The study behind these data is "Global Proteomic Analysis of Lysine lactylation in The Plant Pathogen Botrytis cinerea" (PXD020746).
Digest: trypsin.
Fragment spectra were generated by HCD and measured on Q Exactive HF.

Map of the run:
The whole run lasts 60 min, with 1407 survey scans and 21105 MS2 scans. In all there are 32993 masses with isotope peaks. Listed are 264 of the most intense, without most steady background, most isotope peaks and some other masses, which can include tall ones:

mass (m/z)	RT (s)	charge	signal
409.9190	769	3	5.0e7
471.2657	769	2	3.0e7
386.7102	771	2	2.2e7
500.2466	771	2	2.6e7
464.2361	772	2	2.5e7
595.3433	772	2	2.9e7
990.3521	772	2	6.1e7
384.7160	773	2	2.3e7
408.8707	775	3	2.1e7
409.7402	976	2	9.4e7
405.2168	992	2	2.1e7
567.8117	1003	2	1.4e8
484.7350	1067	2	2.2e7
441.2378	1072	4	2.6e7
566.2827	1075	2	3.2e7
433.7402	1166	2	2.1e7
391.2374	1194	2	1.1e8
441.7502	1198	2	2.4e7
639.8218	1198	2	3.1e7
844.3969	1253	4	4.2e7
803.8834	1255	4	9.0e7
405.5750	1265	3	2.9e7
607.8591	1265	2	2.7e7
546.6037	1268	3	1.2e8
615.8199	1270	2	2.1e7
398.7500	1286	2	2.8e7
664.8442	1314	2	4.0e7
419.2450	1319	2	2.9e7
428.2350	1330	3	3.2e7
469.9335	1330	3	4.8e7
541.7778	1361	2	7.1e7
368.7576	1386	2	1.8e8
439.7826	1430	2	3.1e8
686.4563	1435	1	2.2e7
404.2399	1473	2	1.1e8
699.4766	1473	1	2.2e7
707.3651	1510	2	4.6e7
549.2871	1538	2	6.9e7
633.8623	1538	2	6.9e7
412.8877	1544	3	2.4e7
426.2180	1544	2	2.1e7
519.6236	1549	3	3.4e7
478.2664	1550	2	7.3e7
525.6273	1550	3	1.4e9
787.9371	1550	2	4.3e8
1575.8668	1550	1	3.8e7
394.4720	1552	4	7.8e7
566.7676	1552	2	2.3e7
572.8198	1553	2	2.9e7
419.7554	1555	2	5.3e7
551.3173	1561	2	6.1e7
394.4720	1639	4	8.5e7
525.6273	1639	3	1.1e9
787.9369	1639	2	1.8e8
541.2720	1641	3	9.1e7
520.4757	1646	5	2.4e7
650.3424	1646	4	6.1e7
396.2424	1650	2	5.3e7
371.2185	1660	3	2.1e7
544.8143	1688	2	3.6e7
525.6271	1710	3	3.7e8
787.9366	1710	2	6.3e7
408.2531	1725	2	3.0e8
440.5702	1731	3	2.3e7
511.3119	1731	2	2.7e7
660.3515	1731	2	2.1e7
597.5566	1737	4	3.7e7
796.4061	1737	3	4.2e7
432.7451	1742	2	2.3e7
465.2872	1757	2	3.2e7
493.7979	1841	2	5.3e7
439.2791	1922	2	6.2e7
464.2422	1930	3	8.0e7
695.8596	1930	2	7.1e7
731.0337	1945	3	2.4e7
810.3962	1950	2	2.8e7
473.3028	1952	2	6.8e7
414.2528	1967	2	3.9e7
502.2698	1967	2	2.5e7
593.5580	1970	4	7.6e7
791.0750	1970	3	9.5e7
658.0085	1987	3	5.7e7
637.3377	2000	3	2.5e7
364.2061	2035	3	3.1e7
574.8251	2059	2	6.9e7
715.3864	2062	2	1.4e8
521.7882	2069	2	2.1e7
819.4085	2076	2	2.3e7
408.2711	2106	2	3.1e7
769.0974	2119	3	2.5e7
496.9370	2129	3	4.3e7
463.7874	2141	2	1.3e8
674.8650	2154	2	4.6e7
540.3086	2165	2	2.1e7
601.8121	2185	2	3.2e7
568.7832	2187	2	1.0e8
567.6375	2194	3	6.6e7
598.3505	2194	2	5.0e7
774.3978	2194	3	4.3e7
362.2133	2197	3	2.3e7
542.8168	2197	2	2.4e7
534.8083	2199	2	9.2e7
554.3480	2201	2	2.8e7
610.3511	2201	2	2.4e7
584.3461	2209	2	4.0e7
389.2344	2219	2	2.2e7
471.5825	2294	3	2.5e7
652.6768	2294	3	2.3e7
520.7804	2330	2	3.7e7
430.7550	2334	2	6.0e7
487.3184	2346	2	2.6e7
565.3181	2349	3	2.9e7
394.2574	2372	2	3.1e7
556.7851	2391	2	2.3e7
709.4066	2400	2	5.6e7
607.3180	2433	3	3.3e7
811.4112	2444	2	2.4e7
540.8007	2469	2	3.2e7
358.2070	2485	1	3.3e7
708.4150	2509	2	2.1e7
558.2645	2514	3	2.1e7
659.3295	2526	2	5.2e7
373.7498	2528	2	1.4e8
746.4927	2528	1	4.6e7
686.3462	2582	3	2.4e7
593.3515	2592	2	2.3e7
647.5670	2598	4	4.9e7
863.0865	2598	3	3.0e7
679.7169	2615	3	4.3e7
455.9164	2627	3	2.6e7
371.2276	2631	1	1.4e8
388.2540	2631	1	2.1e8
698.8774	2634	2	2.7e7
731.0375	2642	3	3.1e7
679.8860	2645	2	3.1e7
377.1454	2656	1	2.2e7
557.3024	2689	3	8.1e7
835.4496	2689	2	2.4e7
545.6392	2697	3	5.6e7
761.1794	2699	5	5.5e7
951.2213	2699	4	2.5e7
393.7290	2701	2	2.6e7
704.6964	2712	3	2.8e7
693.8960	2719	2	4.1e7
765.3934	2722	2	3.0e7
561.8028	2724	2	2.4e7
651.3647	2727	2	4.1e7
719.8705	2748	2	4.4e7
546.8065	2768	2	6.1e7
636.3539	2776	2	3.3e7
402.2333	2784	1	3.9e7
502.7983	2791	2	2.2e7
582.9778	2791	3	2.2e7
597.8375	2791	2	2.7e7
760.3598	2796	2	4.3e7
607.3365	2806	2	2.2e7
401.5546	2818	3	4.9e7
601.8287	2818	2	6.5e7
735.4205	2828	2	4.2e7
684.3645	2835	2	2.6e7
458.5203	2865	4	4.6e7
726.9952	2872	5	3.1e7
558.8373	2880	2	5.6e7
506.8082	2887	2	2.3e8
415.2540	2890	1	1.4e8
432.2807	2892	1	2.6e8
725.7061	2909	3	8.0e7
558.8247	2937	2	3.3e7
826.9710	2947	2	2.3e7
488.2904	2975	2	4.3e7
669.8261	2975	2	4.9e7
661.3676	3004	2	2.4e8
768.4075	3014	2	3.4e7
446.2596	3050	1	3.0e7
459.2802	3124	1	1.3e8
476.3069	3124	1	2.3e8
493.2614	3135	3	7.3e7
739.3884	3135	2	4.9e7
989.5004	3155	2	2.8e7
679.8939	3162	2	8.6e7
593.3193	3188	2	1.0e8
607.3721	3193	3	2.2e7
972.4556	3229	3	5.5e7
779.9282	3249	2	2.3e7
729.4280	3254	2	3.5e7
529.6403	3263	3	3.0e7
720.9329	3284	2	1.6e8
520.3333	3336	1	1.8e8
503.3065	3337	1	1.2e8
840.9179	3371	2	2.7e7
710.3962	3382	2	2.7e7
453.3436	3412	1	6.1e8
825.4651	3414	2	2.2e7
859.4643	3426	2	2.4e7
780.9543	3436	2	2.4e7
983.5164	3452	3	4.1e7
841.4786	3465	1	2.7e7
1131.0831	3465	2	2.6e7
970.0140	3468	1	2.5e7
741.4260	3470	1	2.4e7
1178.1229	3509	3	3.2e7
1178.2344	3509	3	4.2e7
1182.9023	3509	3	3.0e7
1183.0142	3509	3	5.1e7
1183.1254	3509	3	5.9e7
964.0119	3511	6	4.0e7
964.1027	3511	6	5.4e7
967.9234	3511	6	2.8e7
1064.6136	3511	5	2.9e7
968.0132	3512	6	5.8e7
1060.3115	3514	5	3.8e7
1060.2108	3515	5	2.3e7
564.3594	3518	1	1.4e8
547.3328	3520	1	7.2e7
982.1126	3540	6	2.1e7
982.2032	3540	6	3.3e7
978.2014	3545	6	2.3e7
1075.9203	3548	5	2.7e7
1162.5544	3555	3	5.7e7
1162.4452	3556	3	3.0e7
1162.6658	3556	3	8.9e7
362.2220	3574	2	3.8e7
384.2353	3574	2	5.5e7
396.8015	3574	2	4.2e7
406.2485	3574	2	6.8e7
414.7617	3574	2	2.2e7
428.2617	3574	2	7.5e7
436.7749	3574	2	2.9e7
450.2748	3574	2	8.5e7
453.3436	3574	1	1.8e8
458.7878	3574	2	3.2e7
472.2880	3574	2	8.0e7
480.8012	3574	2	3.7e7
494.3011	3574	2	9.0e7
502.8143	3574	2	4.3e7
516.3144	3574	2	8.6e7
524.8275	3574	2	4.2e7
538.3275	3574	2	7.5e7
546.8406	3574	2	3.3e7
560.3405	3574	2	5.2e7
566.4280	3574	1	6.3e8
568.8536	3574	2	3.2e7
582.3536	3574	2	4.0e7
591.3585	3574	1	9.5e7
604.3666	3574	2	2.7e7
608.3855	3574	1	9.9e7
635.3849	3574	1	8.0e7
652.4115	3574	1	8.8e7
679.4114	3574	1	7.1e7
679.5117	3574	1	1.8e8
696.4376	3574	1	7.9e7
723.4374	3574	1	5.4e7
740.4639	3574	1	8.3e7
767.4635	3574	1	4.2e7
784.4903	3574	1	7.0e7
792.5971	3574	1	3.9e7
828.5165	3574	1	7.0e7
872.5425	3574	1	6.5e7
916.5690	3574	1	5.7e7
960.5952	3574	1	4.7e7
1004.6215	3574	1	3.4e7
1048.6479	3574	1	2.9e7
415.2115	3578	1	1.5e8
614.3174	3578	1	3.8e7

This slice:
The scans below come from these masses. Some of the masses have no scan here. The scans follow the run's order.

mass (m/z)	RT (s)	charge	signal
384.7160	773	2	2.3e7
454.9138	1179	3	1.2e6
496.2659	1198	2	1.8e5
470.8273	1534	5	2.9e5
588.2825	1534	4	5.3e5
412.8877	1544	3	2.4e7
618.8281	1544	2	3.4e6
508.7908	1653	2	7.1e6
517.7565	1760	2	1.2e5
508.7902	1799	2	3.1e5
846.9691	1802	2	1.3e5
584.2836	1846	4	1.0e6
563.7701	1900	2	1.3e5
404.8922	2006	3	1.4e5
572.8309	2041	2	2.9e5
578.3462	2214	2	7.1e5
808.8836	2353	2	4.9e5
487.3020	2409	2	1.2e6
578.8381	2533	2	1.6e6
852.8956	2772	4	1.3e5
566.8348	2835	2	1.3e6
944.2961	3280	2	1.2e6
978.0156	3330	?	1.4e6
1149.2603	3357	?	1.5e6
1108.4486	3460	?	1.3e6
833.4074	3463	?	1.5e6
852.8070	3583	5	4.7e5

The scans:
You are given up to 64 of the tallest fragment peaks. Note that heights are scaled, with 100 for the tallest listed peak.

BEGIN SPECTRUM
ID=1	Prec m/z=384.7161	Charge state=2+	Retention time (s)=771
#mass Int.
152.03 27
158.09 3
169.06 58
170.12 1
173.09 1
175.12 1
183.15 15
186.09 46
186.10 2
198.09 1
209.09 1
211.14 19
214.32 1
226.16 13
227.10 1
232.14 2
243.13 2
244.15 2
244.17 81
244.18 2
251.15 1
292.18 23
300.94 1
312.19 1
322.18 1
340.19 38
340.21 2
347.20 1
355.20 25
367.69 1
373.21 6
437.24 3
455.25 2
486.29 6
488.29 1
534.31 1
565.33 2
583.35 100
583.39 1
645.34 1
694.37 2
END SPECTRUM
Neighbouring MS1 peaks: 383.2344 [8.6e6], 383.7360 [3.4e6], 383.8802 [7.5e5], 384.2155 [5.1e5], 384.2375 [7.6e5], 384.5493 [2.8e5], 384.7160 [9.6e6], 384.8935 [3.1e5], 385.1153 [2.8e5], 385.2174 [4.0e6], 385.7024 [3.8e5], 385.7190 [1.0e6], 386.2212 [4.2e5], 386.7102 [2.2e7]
Candidate sequences:
* GQPLEPK 0.70
Marked peaks: 583.35 (y5), 244.17 (y2), 169.06 (b2-NH3), 186.09 (b2), 340.19 (PLE internal), 355.20 (y3-H2O), 292.18 (y5^2+), 211.14 (PL internal), 183.15 (PL-CO internal), 226.16 (y2-H2O), 373.21 (y3), 486.29 (y4), 158.09 (a2), 437.24 (PLEP internal), 694.37 (y6-NH3), 565.33 (y5-H2O), 243.13 (LE internal), 209.09 (EP-H2O internal), 227.10 (EP internal), 347.20 (y6-H2O^2+), 322.18 (PLE-H2O internal)

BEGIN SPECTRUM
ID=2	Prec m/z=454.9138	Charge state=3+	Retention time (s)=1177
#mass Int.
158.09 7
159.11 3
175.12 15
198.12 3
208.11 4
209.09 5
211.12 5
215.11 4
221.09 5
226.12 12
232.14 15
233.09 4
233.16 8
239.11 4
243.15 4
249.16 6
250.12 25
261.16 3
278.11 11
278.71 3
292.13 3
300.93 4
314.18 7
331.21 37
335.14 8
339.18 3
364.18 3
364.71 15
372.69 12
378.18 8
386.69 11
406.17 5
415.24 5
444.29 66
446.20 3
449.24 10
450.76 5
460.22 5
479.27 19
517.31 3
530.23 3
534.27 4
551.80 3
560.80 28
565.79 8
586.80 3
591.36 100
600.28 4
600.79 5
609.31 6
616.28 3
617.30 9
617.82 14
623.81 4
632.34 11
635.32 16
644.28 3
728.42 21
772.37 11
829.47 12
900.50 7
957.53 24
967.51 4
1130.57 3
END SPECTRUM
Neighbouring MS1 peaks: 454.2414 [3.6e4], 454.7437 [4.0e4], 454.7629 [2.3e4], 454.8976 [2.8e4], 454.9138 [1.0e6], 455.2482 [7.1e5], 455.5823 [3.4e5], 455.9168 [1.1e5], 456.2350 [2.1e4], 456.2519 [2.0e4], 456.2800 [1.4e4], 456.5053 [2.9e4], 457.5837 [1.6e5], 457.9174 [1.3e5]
Candidate sequences:
* KNYGATHFIVGR 0.99
Marked peaks: 591.36 (y5), 444.29 (y4), 331.21 (y3), 560.80 (y10^2+), 250.12 (NY-CO internal), 957.53 (y9), 728.42 (y6), 479.27 (y9^2+), 635.32 (b6), 232.14 (y2), 364.71 (y6^2+), 175.12 (y1), 617.82 (y11^2+), 226.12 (b2-NH3), 829.47 (y7), 386.69 (b7^2+), 772.37 (b7), 278.11 (NY internal), 449.24 (parent-NH3^3+), 617.30 (b6-H2O), 335.14 (NYG internal), 378.18 (b7-NH3^2+), 233.16 (FI-CO internal), 314.18 (y3-NH3), 158.09 (y1-NH3), 900.50 (y8), 609.31 (y11-NH3^2+), 406.17 (NYGA internal), 415.24 (y7^2+), 450.76 (y8^2+), 460.22 (b8^2+), 211.12 (TH-CO internal), 221.09 (YG internal), 243.15 (b2), 215.11 (y2-NH3), 239.11 (TH internal), 534.27 (b5), 292.13 (YGA internal), 551.80 (y10-H2O^2+), 446.20 (b4-NH3), 261.16 (FI internal)

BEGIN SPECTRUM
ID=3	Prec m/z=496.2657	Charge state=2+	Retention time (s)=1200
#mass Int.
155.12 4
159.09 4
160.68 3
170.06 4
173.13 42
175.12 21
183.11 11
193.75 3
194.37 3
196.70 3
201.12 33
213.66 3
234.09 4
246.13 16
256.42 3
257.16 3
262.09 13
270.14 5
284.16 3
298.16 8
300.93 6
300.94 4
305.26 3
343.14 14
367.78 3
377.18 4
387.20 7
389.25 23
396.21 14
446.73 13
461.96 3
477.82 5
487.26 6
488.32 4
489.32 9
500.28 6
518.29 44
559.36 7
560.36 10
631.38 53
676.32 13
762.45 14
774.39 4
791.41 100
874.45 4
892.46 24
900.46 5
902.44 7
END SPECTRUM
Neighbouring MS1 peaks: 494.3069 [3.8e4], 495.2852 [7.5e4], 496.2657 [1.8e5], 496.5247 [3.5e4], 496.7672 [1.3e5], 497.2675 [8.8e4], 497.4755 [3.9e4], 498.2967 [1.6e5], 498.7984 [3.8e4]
Candidate sequences:
* VTC(cam)IEK(hib)R 0.90
Marked peaks: 791.41 (y5), 631.38 (y4), 518.29 (y3), 173.13 (a2), 201.12 (b2), 892.46 (y6), 389.25 (y2), 175.12 (y1), 396.21 (y5^2+), 343.14 (b3-H2O), 262.09 (TC(cam) internal), 446.73 (y6^2+), 183.11 (b2-H2O), 387.20 (y5-H2O^2+), 500.28 (y3-H2O), 487.26 (parent-H2O^2+), 774.39 (y5-NH3), 234.09 (TC(cam)-CO internal), 874.45 (y6-H2O)

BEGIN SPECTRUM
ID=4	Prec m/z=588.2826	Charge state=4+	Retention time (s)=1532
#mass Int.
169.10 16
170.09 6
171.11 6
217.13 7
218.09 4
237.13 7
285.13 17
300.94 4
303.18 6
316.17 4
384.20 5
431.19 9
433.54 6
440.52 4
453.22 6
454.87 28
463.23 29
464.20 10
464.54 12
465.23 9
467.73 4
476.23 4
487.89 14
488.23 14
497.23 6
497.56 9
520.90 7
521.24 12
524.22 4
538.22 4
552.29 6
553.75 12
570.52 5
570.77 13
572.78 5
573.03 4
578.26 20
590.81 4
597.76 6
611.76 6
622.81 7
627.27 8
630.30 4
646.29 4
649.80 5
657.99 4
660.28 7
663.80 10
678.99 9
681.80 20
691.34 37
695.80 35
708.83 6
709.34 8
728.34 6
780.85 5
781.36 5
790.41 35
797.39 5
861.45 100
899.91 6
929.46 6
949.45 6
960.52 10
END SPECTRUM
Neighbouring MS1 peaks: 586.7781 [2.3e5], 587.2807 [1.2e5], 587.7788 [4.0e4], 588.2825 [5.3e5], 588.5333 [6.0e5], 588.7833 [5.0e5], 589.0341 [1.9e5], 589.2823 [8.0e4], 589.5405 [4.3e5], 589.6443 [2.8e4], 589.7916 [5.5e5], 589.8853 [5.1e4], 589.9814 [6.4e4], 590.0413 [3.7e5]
Candidate sequences:
* APFHVSSAHGDM(ox)HVAVIDC(cam)GVK 0.99
Marked peaks: 861.45 (y8), 691.34 (y6), 695.80 (b13^2+), 790.41 (y7), 463.23 (y4), 578.26 (y5), 285.13 (FH internal), 169.10 (b2), 570.77 (y21^4+ M+1), 553.75 (b11^2+), 464.54 (b13^3+ M+1), 521.24 (b15^3+ M+1), 464.20 (b13^3+), 960.52 (y9), 497.56 (b14^3+ M+1), 678.99 (y19^3+), 627.27 (b12^2+), 709.34 (y13^2+ M+1), 237.13 (HV internal), 520.90 (b15^3+), 622.81 (y11^2+), 708.83 (y13^2+), 899.91 (y17^2+), 171.11 (VA internal), 552.29 (b5), 497.23 (b14^3+), 949.45 (y18^2+), 453.22 (b4), 781.36 (b15^2+ M+1), 797.39 (b8), 570.52 (y21^4+), 780.85 (b15^2+), 384.20 (FHV internal), 467.73 (b9^2+), 590.81 (y11-CH4SO^2+), 316.17 (b3)

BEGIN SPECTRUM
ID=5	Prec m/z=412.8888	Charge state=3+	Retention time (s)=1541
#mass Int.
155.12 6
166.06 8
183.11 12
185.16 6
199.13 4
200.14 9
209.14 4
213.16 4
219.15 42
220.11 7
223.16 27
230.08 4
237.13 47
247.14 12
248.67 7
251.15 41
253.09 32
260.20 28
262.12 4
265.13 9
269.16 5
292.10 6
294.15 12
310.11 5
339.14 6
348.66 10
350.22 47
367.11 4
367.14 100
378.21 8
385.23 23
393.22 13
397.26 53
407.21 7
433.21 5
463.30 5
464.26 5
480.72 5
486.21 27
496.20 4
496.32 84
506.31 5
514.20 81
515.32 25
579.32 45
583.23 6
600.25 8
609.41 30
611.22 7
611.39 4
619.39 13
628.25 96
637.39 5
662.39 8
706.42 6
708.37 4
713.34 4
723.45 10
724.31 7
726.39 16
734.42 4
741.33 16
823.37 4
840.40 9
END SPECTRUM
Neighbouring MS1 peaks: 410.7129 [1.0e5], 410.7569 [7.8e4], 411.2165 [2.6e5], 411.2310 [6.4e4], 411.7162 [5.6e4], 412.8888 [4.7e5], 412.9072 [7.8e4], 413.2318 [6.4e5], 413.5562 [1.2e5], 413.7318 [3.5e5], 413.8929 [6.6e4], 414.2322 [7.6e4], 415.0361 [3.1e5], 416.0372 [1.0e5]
Candidate sequences:
* HDGGFNIVHIK 0.99
Marked peaks: 367.14 (b4), 628.25 (b6), 496.32 (y4), 514.20 (b5), 397.26 (y3), 350.22 (IVH internal), 237.13 (VH internal), 251.15 (HI internal), 253.09 (b2), 609.41 (y5), 260.20 (y2), 223.16 (HI-CO internal), 486.21 (a5), 741.33 (b7), 723.45 (y6), 840.40 (b8), 600.25 (a6), 407.21 (parent-NH3^3+), 248.67 (y4^2+), 611.22 (b6-NH3), 724.31 (b7-NH3), 292.10 (b3-H2O), 185.16 (IV-CO internal), 706.42 (y6-NH3), 339.14 (a4), 310.11 (b3), 464.26 (NIVH internal), 480.72 (b9-NH3^2+), 463.30 (IVHI internal), 262.12 (FN internal), 209.14 (VH-CO internal), 713.34 (a7), 199.13 (y3^2+), 496.20 (b5-H2O), 213.16 (IV internal), 230.08 (DGG internal), 823.37 (b8-NH3)

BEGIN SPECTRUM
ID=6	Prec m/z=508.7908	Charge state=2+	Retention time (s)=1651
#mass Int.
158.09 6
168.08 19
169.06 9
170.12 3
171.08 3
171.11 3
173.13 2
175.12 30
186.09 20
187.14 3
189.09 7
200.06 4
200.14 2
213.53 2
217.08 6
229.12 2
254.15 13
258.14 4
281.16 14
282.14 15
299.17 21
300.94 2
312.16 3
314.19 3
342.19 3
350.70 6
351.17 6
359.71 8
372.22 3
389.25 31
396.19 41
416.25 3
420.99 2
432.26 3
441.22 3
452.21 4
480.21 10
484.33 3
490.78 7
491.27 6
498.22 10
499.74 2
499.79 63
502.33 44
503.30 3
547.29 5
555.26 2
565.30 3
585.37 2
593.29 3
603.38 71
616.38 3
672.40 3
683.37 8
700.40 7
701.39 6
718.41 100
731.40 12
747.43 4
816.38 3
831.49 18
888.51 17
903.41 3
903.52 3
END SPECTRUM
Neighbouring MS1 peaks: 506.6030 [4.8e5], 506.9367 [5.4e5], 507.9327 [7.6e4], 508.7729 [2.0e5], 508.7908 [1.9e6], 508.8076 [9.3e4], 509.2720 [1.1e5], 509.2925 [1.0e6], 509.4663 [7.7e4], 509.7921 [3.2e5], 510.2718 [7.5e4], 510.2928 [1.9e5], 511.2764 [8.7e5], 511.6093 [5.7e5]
Candidate sequences:
* QGLDTIK(hib)R 0.90
Marked peaks: 718.41 (y5), 603.38 (y4), 499.79 (parent-H2O^2+), 502.33 (y3), 396.19 (b4-H2O), 389.25 (y2), 175.12 (y1), 299.17 (b3), 186.09 (b2), 168.08 (b2-H2O), 831.49 (y6), 888.51 (y7), 282.14 (b3-NH3), 281.16 (b3-H2O), 498.22 (b5-NH3), 169.06 (b2-NH3), 359.71 (y5^2+), 189.09 (DT-CO internal), 700.40 (y5-H2O), 350.70 (y5-H2O^2+), 158.09 (a2), 217.08 (DT internal), 372.22 (y2-NH3), 484.33 (y3-H2O), 416.25 (y6^2+), 171.11 (GL internal), 229.12 (LD internal), 585.37 (y4-H2O)

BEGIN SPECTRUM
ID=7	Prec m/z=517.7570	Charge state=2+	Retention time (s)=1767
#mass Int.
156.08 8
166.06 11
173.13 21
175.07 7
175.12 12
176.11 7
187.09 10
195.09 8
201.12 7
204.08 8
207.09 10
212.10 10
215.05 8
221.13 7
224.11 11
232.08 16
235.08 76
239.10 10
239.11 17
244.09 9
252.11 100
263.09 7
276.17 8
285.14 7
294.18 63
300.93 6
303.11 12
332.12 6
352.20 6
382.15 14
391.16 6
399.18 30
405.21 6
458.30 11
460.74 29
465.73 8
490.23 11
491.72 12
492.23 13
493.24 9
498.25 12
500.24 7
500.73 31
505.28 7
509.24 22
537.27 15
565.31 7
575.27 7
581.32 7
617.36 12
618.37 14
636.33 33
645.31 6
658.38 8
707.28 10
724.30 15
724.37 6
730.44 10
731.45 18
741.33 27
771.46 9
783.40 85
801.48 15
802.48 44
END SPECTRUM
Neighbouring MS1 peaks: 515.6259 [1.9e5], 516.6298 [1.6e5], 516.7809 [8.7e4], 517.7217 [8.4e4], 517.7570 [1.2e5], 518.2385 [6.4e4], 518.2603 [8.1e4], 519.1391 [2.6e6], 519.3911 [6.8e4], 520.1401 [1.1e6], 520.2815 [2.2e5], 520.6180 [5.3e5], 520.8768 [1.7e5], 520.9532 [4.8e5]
Candidate sequences:
* NHFVNEFK 0.99
Marked peaks: 252.11 (b2), 783.40 (y6), 235.08 (b2-NH3), 294.18 (y2), 636.33 (y5), 399.18 (b3), 460.74 (y7^2+), 741.33 (b6), 509.24 (parent-NH3^2+), 537.27 (y4), 724.30 (b6-NH3), 382.15 (b3-NH3), 498.25 (b4), 224.11 (a2), 490.23 (FVNE internal), 244.09 (NE internal), 276.17 (y2-H2O), 285.14 (HF internal), 391.16 (NEF internal), 405.21 (y3-H2O)

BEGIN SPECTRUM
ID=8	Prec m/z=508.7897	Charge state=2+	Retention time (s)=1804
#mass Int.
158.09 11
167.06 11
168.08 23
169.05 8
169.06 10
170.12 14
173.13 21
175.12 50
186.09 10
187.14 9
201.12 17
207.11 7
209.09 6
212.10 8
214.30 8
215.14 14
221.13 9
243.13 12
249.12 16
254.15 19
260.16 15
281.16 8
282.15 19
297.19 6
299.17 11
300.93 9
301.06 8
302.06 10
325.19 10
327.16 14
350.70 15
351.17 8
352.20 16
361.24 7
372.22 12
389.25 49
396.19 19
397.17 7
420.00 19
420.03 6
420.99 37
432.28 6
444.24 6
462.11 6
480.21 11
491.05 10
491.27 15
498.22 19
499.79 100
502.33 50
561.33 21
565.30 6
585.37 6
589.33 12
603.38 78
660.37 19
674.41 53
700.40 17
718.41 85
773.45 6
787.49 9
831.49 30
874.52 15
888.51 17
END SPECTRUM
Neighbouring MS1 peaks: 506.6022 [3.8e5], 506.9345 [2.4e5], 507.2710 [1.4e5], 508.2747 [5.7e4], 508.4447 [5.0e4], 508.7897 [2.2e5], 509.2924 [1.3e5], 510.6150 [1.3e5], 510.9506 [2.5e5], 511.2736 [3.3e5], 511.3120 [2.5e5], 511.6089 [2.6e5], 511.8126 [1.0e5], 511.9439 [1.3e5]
Same precursor as scan 6, but 3 min later. The peaks in common include scan 6's b3, y1, y2, y3, y4, y5, y6 and y7.
Candidate sequences:
* QGLDTIK(hib)R 0.90
Marked peaks: 499.79 (parent-H2O^2+), 718.41 (y5), 603.38 (y4), 175.12 (y1), 502.33 (y3), 389.25 (y2), 831.49 (y6), 168.08 (b2-H2O), 282.15 (b3-NH3), 498.22 (b5-NH3), 396.19 (b4-H2O), 888.51 (y7), 700.40 (y5-H2O), 350.70 (y5-H2O^2+), 215.14 (TI internal), 372.22 (y2-NH3), 299.17 (b3), 158.09 (a2), 186.09 (b2), 169.06 (b2-NH3), 187.14 (TI-CO internal), 281.16 (b3-H2O), 397.17 (b4-NH3), 585.37 (y4-H2O)

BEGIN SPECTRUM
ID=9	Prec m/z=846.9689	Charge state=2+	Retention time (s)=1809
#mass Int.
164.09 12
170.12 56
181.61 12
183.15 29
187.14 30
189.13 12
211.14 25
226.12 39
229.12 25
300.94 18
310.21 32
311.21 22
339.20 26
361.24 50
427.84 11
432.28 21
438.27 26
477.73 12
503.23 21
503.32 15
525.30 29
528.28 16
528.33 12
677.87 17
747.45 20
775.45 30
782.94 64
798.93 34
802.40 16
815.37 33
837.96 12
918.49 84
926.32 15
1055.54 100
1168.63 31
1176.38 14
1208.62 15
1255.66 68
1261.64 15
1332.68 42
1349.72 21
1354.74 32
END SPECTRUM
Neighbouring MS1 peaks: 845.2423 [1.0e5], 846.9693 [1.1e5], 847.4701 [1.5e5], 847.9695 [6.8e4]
Candidate sequences:
* GAPIVSLHGDAATAAK(hib)K 0.75
* GAPIVSLHGDAATAAKK(hib) 0.15
The fragments leave the site open.
Marked peaks under the best match: 1055.54 (y10), 918.49 (y9), 1255.66 (y12), 782.94 (y15^2+), 361.24 (y2), 1332.68 (b15), 226.12 (b3), 310.21 (PIV internal), 1354.74 (y13), 1168.63 (y11), 775.45 (b8), 183.15 (PI-CO internal), 525.30 (b6), 339.20 (b4), 438.27 (b5), 211.14 (PI internal), 311.21 (a4), 432.28 (y3), 747.45 (a8), 677.87 (y13^2+), 528.28 (y10^2+), 503.32 (y4), 1261.64 (b14), 837.96 (parent-H2O^2+)

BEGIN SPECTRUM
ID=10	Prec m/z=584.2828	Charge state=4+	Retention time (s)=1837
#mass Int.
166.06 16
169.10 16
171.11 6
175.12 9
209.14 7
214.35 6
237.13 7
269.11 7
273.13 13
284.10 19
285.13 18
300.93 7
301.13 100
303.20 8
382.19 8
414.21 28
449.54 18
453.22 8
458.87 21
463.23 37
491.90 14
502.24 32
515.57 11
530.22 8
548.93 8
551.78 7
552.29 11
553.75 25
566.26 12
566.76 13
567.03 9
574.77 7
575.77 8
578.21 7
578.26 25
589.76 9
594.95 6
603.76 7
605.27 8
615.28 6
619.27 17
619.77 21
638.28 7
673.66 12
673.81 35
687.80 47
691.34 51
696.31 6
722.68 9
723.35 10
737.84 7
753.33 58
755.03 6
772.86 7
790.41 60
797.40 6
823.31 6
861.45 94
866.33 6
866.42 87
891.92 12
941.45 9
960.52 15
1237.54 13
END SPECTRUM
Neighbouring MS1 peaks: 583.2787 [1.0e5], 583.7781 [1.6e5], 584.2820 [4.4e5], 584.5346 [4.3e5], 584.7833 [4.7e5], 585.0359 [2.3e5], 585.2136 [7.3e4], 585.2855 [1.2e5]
Relative to scan 4, this peptide measures about 16.00 Da lighter. The peaks in common include that scan's b8, b11^2+, y4, y5, y6, y7, y8 and y9. Moved by the same mass, divided by the ion's charge: that scan's b12^2+ to 619.27, b13^2+ to 687.80, b13^3+ to 458.87, b14^3+ to 491.90, b15^2+ to 772.86.
Candidate sequences:
* APFHVSSAHGDMHVAVIDC(cam)GVK 0.99
Marked peaks: 861.45 (y8), 790.41 (y7), 691.34 (y6), 687.80 (b13^2+), 463.23 (y4), 553.75 (b11^2+), 578.26 (y5), 458.87 (b13^3+), 619.77 (b12^2+ M+1), 285.13 (FH internal), 619.27 (b12^2+), 169.10 (b2), 960.52 (y9), 491.90 (b14^3+), 1237.54 (b12), 891.92 (y17^2+), 673.66 (y19^3+), 515.57 (b15^3+), 552.29 (b5), 722.68 (y20^3+), 941.45 (y18^2+), 382.19 (PFH internal), 453.22 (b4), 303.20 (y3), 209.14 (HV-CO internal), 237.13 (HV internal), 269.11 (MH internal), 772.86 (b15^2+), 594.95 (y17^3+), 171.11 (VA internal), 797.40 (b8), 755.03 (y21^3+)

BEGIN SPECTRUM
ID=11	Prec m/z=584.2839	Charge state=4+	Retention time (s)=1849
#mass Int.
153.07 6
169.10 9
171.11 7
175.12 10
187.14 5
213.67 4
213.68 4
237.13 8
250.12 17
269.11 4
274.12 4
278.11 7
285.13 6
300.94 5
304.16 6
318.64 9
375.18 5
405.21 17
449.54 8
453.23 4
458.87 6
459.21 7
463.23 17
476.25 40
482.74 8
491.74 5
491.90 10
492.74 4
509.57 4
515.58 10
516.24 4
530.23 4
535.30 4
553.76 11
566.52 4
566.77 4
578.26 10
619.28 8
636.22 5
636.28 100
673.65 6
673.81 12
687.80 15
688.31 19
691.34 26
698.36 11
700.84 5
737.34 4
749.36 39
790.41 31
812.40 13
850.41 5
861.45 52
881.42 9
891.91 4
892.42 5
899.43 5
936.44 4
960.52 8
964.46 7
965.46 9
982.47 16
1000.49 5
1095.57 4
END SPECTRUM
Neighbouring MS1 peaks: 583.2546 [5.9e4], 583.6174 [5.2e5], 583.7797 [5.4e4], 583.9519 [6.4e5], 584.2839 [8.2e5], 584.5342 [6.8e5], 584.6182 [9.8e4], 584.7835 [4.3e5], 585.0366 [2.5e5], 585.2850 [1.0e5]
Same precursor as scan 10 and at about the same time. Recurring here: scan 10's y4, y5, y6, y7, y8, y9, y17^2+ and y19^3+.
Candidate sequences:
* APFHVSSAHGDMHVAVIDC(cam)GVK 0.99
Marked peaks: 861.45 (y8), 790.41 (y7), 691.34 (y6), 688.31 (b13^2+ M+1), 463.23 (y4), 687.80 (b13^2+), 553.76 (b11^2+), 578.26 (y5), 515.58 (b15^3+), 491.90 (b14^3+), 169.10 (b2), 619.28 (b12^2+), 960.52 (y9), 459.21 (b13^3+ M+1), 673.65 (y19^3+), 458.87 (b13^3+), 892.42 (y17^2+ M+1), 700.84 (y13^2+), 936.44 (b18^2+), 566.77 (y21^4+ M+1), 566.52 (y21^4+), 737.34 (b14^2+), 453.23 (b4), 891.91 (y17^2+)
Probable second peptide in the scan: NYVHALNSTLC(cam)ATER, 3+, precursor 583.62. Ions: 175.12 (y1), 278.11 (b2), 304.16 (y2), 405.21 (y3), 476.25 (y4), 636.28 (y5), 698.36 (b6), 749.36 (y6), 812.40 (b7), 850.41 (y7), 899.43 (b8), 1000.49 (b9)

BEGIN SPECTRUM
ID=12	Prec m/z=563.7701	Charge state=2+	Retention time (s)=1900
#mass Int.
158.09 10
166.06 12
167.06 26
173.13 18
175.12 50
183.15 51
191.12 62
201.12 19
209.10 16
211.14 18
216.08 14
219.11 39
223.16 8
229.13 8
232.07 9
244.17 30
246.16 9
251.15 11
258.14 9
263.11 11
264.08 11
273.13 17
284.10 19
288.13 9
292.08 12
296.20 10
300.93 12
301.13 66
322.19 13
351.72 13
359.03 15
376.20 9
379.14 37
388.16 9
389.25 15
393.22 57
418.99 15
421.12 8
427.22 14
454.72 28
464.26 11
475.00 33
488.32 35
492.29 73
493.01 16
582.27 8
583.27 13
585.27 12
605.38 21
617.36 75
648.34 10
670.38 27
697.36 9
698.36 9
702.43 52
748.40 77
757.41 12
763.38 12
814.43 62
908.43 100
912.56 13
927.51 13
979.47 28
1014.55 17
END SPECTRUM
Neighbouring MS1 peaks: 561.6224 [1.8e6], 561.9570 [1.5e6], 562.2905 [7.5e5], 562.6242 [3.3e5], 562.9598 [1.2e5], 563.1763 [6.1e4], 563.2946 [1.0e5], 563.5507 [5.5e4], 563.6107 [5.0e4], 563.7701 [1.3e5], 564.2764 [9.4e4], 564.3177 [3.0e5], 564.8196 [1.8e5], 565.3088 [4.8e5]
Candidate sequences:
* FAC(cam)MEVK(hib)R 0.90
Marked peaks: 908.43 (y6), 748.40 (y5), 617.36 (y4), 191.12 (a2), 175.12 (y1), 219.11 (b2), 379.14 (b3), 488.32 (y3), 979.47 (y7), 454.72 (y6^2+), 389.25 (y2), 158.09 (y1-NH3), 421.12 (C(cam)ME internal)

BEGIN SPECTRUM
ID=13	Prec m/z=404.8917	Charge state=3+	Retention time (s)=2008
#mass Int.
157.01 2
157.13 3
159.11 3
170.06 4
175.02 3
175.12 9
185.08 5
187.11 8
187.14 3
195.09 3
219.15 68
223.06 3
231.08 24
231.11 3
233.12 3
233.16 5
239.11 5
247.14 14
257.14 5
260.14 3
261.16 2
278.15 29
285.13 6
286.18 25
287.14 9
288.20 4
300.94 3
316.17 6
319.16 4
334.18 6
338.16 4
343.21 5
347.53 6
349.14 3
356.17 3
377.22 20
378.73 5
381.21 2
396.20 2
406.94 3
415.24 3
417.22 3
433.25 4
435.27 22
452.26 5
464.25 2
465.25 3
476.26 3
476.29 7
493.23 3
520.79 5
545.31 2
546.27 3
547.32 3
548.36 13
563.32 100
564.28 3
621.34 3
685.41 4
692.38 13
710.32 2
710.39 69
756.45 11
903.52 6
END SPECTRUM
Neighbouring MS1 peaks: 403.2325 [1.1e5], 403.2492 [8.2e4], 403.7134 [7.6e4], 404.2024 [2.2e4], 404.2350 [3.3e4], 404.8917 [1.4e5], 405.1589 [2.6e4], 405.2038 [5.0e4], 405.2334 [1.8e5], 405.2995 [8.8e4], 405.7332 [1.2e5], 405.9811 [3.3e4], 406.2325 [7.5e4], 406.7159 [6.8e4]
Candidate sequences:
* ATHFAHLFIR 0.90
Marked peaks: 435.27 (y3), 548.36 (y4), 756.45 (y6), 175.12 (y1), 347.53 (y8^3+), 903.52 (y7), 452.26 (y7^2+), 520.79 (y8^2+), 378.73 (y6^2+), 343.21 (y5^2+), 685.41 (y5), 288.20 (y2), 381.21 (y9^3+)

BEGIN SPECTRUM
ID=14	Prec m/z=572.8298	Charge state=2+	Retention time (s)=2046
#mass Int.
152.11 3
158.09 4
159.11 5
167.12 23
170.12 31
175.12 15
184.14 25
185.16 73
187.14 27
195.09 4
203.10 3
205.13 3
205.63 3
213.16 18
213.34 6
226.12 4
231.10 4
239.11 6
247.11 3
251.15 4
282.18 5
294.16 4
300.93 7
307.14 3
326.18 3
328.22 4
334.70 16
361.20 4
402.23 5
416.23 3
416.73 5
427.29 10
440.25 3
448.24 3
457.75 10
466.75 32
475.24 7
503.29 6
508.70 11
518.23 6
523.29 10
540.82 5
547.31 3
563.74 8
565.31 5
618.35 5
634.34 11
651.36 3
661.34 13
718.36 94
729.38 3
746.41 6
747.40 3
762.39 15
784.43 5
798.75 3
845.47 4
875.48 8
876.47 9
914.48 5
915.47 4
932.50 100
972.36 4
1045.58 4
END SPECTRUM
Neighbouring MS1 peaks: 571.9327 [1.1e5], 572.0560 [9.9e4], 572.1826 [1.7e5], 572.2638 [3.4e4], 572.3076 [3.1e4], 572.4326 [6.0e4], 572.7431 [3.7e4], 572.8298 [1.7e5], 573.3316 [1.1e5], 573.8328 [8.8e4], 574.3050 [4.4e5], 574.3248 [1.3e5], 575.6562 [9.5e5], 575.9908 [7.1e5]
Candidate sequences:
* VIK(hib)GSVNWR 0.90
Marked peaks: 932.50 (y7), 718.36 (y6), 185.16 (a2), 466.75 (y7^2+), 213.16 (b2), 175.12 (y1), 661.34 (y5), 523.29 (y8^2+), 427.29 (b3), 457.75 (y7-H2O^2+), 475.24 (y3), 914.48 (y7-H2O), 1045.58 (y8), 361.20 (y2), 158.09 (y1-NH3), 328.22 (IK(hib) internal), 915.47 (y7-NH3)

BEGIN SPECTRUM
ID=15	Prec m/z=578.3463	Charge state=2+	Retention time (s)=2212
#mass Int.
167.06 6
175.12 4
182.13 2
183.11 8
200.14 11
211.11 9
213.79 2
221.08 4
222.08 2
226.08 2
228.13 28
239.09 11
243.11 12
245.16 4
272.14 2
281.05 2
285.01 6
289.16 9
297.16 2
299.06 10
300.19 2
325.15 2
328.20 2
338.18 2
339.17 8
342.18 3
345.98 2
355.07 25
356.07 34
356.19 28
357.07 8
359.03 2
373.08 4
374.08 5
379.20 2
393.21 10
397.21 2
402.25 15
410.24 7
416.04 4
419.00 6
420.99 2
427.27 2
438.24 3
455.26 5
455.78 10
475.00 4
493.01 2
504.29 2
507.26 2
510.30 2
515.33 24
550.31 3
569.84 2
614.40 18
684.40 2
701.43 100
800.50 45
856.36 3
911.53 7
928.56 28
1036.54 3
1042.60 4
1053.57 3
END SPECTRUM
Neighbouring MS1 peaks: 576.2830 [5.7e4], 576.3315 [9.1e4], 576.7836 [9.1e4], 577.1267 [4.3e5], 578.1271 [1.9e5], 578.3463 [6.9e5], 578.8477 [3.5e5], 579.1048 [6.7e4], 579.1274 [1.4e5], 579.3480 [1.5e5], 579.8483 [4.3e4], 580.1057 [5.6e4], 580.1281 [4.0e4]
Candidate sequences:
* LNQVSVLINR 0.99
Marked peaks: 701.43 (y6), 800.50 (y7), 928.56 (y8), 356.19 (b3), 228.13 (b2), 515.33 (y4), 614.40 (y5), 402.25 (y3), 243.11 (NQ internal), 200.14 (a2), 455.78 (y8-H2O^2+), 289.16 (y2), 211.11 (b2-NH3), 339.17 (b3-NH3), 911.53 (y8-NH3), 455.26 (b4), 1042.60 (y9), 175.12 (y1), 342.18 (NQV internal), 438.24 (b4-NH3), 272.14 (y2-NH3), 427.27 (a4), 328.20 (a3), 684.40 (y6-NH3), 300.19 (SVL internal), 338.18 (b3-H2O), 569.84 (parent-NH3^2+)

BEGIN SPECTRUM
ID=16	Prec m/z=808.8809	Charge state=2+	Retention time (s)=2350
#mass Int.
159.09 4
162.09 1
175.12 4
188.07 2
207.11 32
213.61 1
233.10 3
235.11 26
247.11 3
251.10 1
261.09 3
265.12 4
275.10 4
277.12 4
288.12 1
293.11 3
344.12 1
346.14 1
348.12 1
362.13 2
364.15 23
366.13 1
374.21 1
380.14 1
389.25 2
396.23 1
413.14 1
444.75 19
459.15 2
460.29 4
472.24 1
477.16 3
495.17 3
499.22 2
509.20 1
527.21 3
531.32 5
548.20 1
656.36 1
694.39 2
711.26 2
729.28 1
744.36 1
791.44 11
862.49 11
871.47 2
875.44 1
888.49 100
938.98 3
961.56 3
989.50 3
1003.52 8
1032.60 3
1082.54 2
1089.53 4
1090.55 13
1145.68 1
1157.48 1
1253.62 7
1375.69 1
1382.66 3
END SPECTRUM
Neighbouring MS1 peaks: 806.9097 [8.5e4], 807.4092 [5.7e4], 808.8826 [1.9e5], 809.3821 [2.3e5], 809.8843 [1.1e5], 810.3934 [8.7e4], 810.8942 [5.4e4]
Candidate sequences:
* SFEYSDPPYAAK(hib)R 0.90
Marked peaks: 888.49 (y7), 207.11 (a2), 235.11 (b2), 364.15 (b3), 444.75 (y7^2+), 1090.55 (y9), 791.44 (y6), 1003.52 (y8), 1253.62 (y10), 531.32 (y4), 460.29 (y3), 175.12 (y1), 265.12 (EY-CO internal), 275.10 (EY-H2O internal), 277.12 (FE internal), 527.21 (b4), 1382.66 (y11), 293.11 (EY internal), 495.17 (EYSD internal), 362.13 (EYS-H2O internal), 389.25 (y2), 711.26 (b6-H2O), 499.22 (a4), 871.47 (y7-NH3), 694.39 (y5), 366.13 (YSD internal), 348.12 (YSD-H2O internal), 729.28 (b6), 346.14 (b3-H2O), 509.20 (b4-H2O), 396.23 (y6^2+), 380.14 (EYS internal), 1157.48 (b10), 251.10 (YS internal)

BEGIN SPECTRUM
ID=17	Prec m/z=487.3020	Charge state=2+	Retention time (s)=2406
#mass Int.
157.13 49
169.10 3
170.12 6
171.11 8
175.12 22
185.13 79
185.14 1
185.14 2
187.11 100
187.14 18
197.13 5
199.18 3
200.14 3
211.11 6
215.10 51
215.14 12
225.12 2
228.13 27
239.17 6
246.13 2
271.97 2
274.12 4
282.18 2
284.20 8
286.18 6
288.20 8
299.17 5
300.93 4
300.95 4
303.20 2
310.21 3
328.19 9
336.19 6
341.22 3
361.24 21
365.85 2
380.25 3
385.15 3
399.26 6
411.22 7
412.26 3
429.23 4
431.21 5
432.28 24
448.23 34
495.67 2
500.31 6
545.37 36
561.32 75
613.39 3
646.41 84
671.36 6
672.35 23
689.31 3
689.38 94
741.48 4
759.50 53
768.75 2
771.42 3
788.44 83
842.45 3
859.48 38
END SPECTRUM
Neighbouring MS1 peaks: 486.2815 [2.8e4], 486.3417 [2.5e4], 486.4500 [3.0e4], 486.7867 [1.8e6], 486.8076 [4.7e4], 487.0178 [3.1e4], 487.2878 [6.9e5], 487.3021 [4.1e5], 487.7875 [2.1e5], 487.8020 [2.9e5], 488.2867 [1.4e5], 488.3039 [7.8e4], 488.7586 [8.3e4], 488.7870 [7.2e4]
Candidate sequences:
* DVITLAK(hib)K 0.85
Marked peaks: 187.11 (a2), 646.41 (y5), 759.50 (y6), 215.10 (b2), 545.37 (y4), 432.28 (y3), 361.24 (y2), 328.19 (b3), 411.22 (b4-H2O), 500.31 (TLAK(hib) internal), 399.26 (LAK(hib) internal), 286.18 (TLA internal), 741.48 (y6-H2O), 429.23 (b4), 380.25 (y6^2+)

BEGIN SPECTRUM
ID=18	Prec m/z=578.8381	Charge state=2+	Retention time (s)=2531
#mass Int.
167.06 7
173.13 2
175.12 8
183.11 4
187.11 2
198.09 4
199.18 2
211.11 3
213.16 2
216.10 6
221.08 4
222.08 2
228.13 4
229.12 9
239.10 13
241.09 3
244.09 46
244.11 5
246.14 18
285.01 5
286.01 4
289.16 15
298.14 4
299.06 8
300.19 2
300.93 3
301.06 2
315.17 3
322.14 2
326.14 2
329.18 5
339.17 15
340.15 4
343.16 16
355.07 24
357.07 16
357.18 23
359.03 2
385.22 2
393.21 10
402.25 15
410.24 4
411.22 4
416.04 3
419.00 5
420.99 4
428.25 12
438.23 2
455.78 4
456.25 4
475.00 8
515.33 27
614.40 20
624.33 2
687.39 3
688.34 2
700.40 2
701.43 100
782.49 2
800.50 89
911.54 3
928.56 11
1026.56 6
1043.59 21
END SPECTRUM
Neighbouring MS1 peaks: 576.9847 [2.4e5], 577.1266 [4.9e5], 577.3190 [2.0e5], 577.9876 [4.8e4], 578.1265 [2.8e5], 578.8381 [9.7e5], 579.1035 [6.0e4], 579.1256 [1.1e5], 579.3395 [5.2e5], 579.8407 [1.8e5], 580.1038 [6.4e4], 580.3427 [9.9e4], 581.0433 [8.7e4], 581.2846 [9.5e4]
Compared with scan 15, the neutral mass is about 0.98 Da heavier. The peaks in common include that scan's y1, y2, y3, y4, y5, y6, y7 and y8. Shifted by that mass: that scan's b2 to 229.12, b3 to 357.18, b4 to 456.25, y9 to 1043.59.
Candidate sequences:
* LN(deam)QVSVLINR 0.99
Marked peaks: 701.43 (y6), 800.50 (y7), 244.09 (N(deam)Q internal), 515.33 (y4), 357.18 (b3), 1043.59 (y9), 614.40 (y5), 343.16 (N(deam)QV internal), 339.17 (b3-H2O), 289.16 (y2), 402.25 (y3), 428.25 (a4), 928.56 (y8), 229.12 (b2), 175.12 (y1), 216.10 (N(deam)Q-CO internal), 1026.56 (y9-NH3), 329.18 (a3), 456.25 (b4), 455.78 (y8-H2O^2+), 340.15 (b3-NH3), 228.13 (QV internal), 911.54 (y8-NH3), 211.11 (b2-H2O), 315.17 (QVS internal), 385.22 (y3-NH3), 213.16 (VL internal), 782.49 (y7-H2O), 300.19 (SVL internal), 438.23 (b4-H2O), 624.33 (b6-H2O), 187.11 (VS internal)

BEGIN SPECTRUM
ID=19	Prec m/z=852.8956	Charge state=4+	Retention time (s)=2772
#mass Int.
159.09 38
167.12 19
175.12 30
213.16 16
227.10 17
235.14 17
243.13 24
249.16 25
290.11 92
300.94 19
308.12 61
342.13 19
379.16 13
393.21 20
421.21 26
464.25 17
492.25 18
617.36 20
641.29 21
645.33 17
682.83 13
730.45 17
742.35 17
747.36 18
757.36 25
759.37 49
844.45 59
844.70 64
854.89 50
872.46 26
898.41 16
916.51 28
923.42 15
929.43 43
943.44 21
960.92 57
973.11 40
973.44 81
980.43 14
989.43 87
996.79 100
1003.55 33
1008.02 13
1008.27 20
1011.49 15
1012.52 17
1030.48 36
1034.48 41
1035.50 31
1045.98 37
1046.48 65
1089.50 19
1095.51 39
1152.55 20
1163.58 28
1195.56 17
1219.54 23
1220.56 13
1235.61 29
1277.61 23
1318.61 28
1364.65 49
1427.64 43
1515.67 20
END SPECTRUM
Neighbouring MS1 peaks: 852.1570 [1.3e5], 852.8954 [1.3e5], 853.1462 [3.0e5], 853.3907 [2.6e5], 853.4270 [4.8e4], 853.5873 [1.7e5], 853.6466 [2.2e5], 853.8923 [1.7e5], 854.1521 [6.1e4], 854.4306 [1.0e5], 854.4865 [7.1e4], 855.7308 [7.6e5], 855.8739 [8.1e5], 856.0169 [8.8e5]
Candidate sequences:
* GSYIAMGSDHSIVLGPDGHSPHYSWGFNTYR 0.99
Marked peaks: 996.79 (y27^3+), 290.11 (b3-H2O), 989.43 (y17^2+), 973.44 (y26^3+ M+1), 1046.48 (y18^2+ M+1), 308.12 (b3), 960.92 (y16^2+), 854.89 (y14^2+), 1427.64 (y11), 929.43 (y25^3+), 1034.48 (y28^3+), 973.11 (y26^3+), 1095.51 (y19^2+), 159.09 (imm W), 1045.98 (y18^2+), 1030.48 (y8), 175.12 (y1), 1318.61 (b13), 421.21 (b4), 757.36 (y6), 1219.54 (b12), 943.44 (y7), 393.21 (a4), 492.25 (b5), 464.25 (a5), 213.16 (IV internal), 980.43 (y17-H2O^2+), 379.16 (NTY internal)

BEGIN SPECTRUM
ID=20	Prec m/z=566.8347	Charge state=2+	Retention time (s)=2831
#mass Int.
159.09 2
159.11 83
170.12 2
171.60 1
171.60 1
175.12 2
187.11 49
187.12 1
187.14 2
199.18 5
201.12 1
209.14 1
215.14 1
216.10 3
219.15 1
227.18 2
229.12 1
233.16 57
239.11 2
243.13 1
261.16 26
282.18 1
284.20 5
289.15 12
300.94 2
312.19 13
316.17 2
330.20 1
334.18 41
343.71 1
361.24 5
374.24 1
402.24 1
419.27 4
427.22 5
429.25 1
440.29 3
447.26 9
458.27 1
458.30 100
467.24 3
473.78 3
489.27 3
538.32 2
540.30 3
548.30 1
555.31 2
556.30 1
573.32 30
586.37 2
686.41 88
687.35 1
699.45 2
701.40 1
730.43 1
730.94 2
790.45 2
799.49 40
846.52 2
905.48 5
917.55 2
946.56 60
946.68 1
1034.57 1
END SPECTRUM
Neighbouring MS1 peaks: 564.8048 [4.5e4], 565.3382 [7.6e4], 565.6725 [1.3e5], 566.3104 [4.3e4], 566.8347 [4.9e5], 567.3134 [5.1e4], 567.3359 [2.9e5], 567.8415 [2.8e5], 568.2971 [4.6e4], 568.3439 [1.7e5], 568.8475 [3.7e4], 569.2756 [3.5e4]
Candidate sequences:
* SVFIIDPK(hib)K 0.85
Marked peaks: 458.30 (y3), 686.41 (y5), 159.11 (a2), 946.56 (y7), 233.16 (FI-CO internal), 187.11 (b2), 334.18 (b3), 799.49 (y6), 573.32 (y4), 261.16 (FI internal), 312.19 (PK(hib) internal), 447.26 (b4), 199.18 (II-CO internal), 361.24 (y2), 284.20 (PK(hib)-CO internal), 427.22 (DPK(hib) internal), 419.27 (a4), 489.27 (FIID internal), 540.30 (IDPK(hib) internal), 473.78 (y7^2+), 440.29 (y3-H2O), 555.31 (y4-H2O), 227.18 (II internal), 316.17 (b3-H2O), 343.71 (y5^2+), 374.24 (FII internal), 429.25 (b4-H2O), 201.12 (ID-CO internal), 229.12 (ID internal), 556.30 (y4-NH3)

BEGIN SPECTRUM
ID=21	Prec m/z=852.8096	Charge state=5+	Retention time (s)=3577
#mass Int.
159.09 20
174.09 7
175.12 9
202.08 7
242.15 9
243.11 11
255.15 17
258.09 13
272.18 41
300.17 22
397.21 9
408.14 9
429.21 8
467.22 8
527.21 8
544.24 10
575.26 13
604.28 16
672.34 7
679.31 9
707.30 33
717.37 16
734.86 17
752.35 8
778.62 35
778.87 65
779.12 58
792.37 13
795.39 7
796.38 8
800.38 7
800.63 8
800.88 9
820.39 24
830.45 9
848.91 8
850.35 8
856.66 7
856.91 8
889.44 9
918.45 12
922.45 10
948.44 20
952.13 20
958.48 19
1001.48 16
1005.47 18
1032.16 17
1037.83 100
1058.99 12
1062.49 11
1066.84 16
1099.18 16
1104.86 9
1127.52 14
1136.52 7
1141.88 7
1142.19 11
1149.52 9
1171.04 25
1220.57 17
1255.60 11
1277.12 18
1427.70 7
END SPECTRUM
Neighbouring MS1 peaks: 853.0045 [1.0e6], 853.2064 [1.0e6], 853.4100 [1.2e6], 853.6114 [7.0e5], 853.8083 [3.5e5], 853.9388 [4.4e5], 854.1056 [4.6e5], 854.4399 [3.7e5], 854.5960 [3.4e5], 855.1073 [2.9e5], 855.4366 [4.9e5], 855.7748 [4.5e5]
Candidate sequences:
* WLEDYLQNSPC(cam)TSIIVSHDSAFLDNVC(cam)QHIIHYER 0.90
Marked peaks: 1037.83 (y26^3+), 272.18 (a2), 707.30 (b5), 1171.04 (y19^2+), 820.39 (b6), 300.17 (b2), 159.09 (imm W), 948.44 (b7), 952.13 (y24^3+), 1277.12 (y21^2+), 1005.47 (y25^3+), 734.86 (y11^2+), 1220.57 (y20^2+), 604.28 (y4), 717.37 (y5), 1066.84 (y27^3+), 1001.48 (y16^2+), 1127.52 (y18^2+), 792.37 (y12^2+), 258.09 (PC(cam) internal), 1058.99 (y17^2+), 918.45 (y23^3+), 243.11 (QN internal), 1255.60 (y9), 1062.49 (b8), 922.45 (y14^2+), 544.24 (b4), 1104.86 (y28^3+), 679.31 (a5), 889.44 (y22^3+), 1149.52 (b9), 175.12 (y1), 408.14 (EDY internal), 242.15 (LQ internal), 830.45 (y6), 848.91 (y13^2+), 429.21 (b3), 467.22 (y3), 202.08 (NS internal), 174.09 (NS-CO internal), 672.34 (PC(cam)TSII internal), 1427.70 (y24^2+)

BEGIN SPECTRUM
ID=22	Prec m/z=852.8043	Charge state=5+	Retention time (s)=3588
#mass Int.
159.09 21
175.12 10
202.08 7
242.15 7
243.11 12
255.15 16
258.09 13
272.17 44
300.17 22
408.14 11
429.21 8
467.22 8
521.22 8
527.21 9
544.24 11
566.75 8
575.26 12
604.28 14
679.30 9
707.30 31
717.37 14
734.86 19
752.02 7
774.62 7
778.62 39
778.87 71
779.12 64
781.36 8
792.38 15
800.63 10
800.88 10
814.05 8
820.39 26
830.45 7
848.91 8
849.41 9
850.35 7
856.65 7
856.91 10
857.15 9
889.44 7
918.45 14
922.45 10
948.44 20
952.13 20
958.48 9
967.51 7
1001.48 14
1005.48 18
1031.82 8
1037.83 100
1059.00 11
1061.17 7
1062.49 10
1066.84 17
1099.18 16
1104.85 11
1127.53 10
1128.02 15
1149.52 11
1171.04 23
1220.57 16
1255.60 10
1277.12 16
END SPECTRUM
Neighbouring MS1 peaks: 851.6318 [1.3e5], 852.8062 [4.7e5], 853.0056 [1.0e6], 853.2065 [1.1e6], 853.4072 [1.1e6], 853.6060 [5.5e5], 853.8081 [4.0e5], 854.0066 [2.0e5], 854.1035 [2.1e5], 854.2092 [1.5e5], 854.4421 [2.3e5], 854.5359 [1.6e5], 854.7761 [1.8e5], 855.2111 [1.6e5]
The same precursor as scan 21 and at about the same time. The peaks in common include that scan's y21^2+, y22^3+, y23^3+, y24^3+, y25^3+, y26^3+, y27^3+ and y28^3+.
Candidate sequences:
* WLEDYLQNSPC(cam)TSIIVSHDSAFLDNVC(cam)QHIIHYER 0.99
Marked peaks: 1037.83 (y26^3+), 272.17 (a2), 707.30 (b5), 820.39 (b6), 1171.04 (y19^2+), 300.17 (b2), 159.09 (imm W), 948.44 (b7), 952.13 (y24^3+), 734.86 (y11^2+), 1005.48 (y25^3+), 1066.84 (y27^3+), 1277.12 (y21^2+), 1220.57 (y20^2+), 792.38 (y12^2+), 1128.02 (y18^2+ M+1), 717.37 (y5), 918.45 (y23^3+), 604.28 (y4), 1001.48 (y16^2+), 258.09 (PC(cam) internal), 243.11 (QN internal), 1104.85 (y28^3+), 1149.52 (b9), 544.24 (b4), 1059.00 (y17^2+), 408.14 (EDY internal), 1062.49 (b8), 922.45 (y14^2+), 1255.60 (y9), 175.12 (y1), 1127.53 (y18^2+), 849.41 (y13^2+ M+1), 679.30 (a5), 848.91 (y13^2+), 429.21 (b3), 814.05 (y20^3+), 521.22 (LEDY internal), 467.22 (y3), 202.08 (NS internal), 752.02 (y18^3+), 830.45 (y6), 967.51 (y7), 242.15 (LQ internal), 889.44 (y22^3+)

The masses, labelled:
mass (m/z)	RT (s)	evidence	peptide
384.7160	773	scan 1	GQPLEPK (uncertain)
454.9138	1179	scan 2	KNYGATHFIVGR
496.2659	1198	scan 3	VTC(cam)IEK(hib)R
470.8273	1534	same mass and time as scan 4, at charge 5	APFHVSSAHGDM(ox)HVAVIDC(cam)GVK
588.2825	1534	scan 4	APFHVSSAHGDM(ox)HVAVIDC(cam)GVK
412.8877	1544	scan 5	HDGGFNIVHIK
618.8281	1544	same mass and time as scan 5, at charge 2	HDGGFNIVHIK
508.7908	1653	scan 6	QGLDTIK(hib)R
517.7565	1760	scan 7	NHFVNEFK
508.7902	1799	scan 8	QGLDTIK(hib)R
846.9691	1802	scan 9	GAPIVSLHGDAATAAK(hib)K (site uncertain)
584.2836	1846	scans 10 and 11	APFHVSSAHGDMHVAVIDC(cam)GVK
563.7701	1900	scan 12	FAC(cam)MEVK(hib)R
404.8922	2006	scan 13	ATHFAHLFIR
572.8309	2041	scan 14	VIK(hib)GSVNWR
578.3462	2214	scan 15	LNQVSVLINR
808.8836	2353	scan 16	SFEYSDPPYAAK(hib)R
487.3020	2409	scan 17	DVITLAK(hib)K
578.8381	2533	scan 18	LN(deam)QVSVLINR
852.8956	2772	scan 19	GSYIAMGSDHSIVLGPDGHSPHYSWGFNTYR
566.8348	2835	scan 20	SVFIIDPK(hib)K
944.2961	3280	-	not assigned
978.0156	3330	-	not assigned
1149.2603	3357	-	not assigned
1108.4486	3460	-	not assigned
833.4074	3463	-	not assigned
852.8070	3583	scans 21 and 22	WLEDYLQNSPC(cam)TSIIVSHDSAFLDNVC(cam)QHIIHYER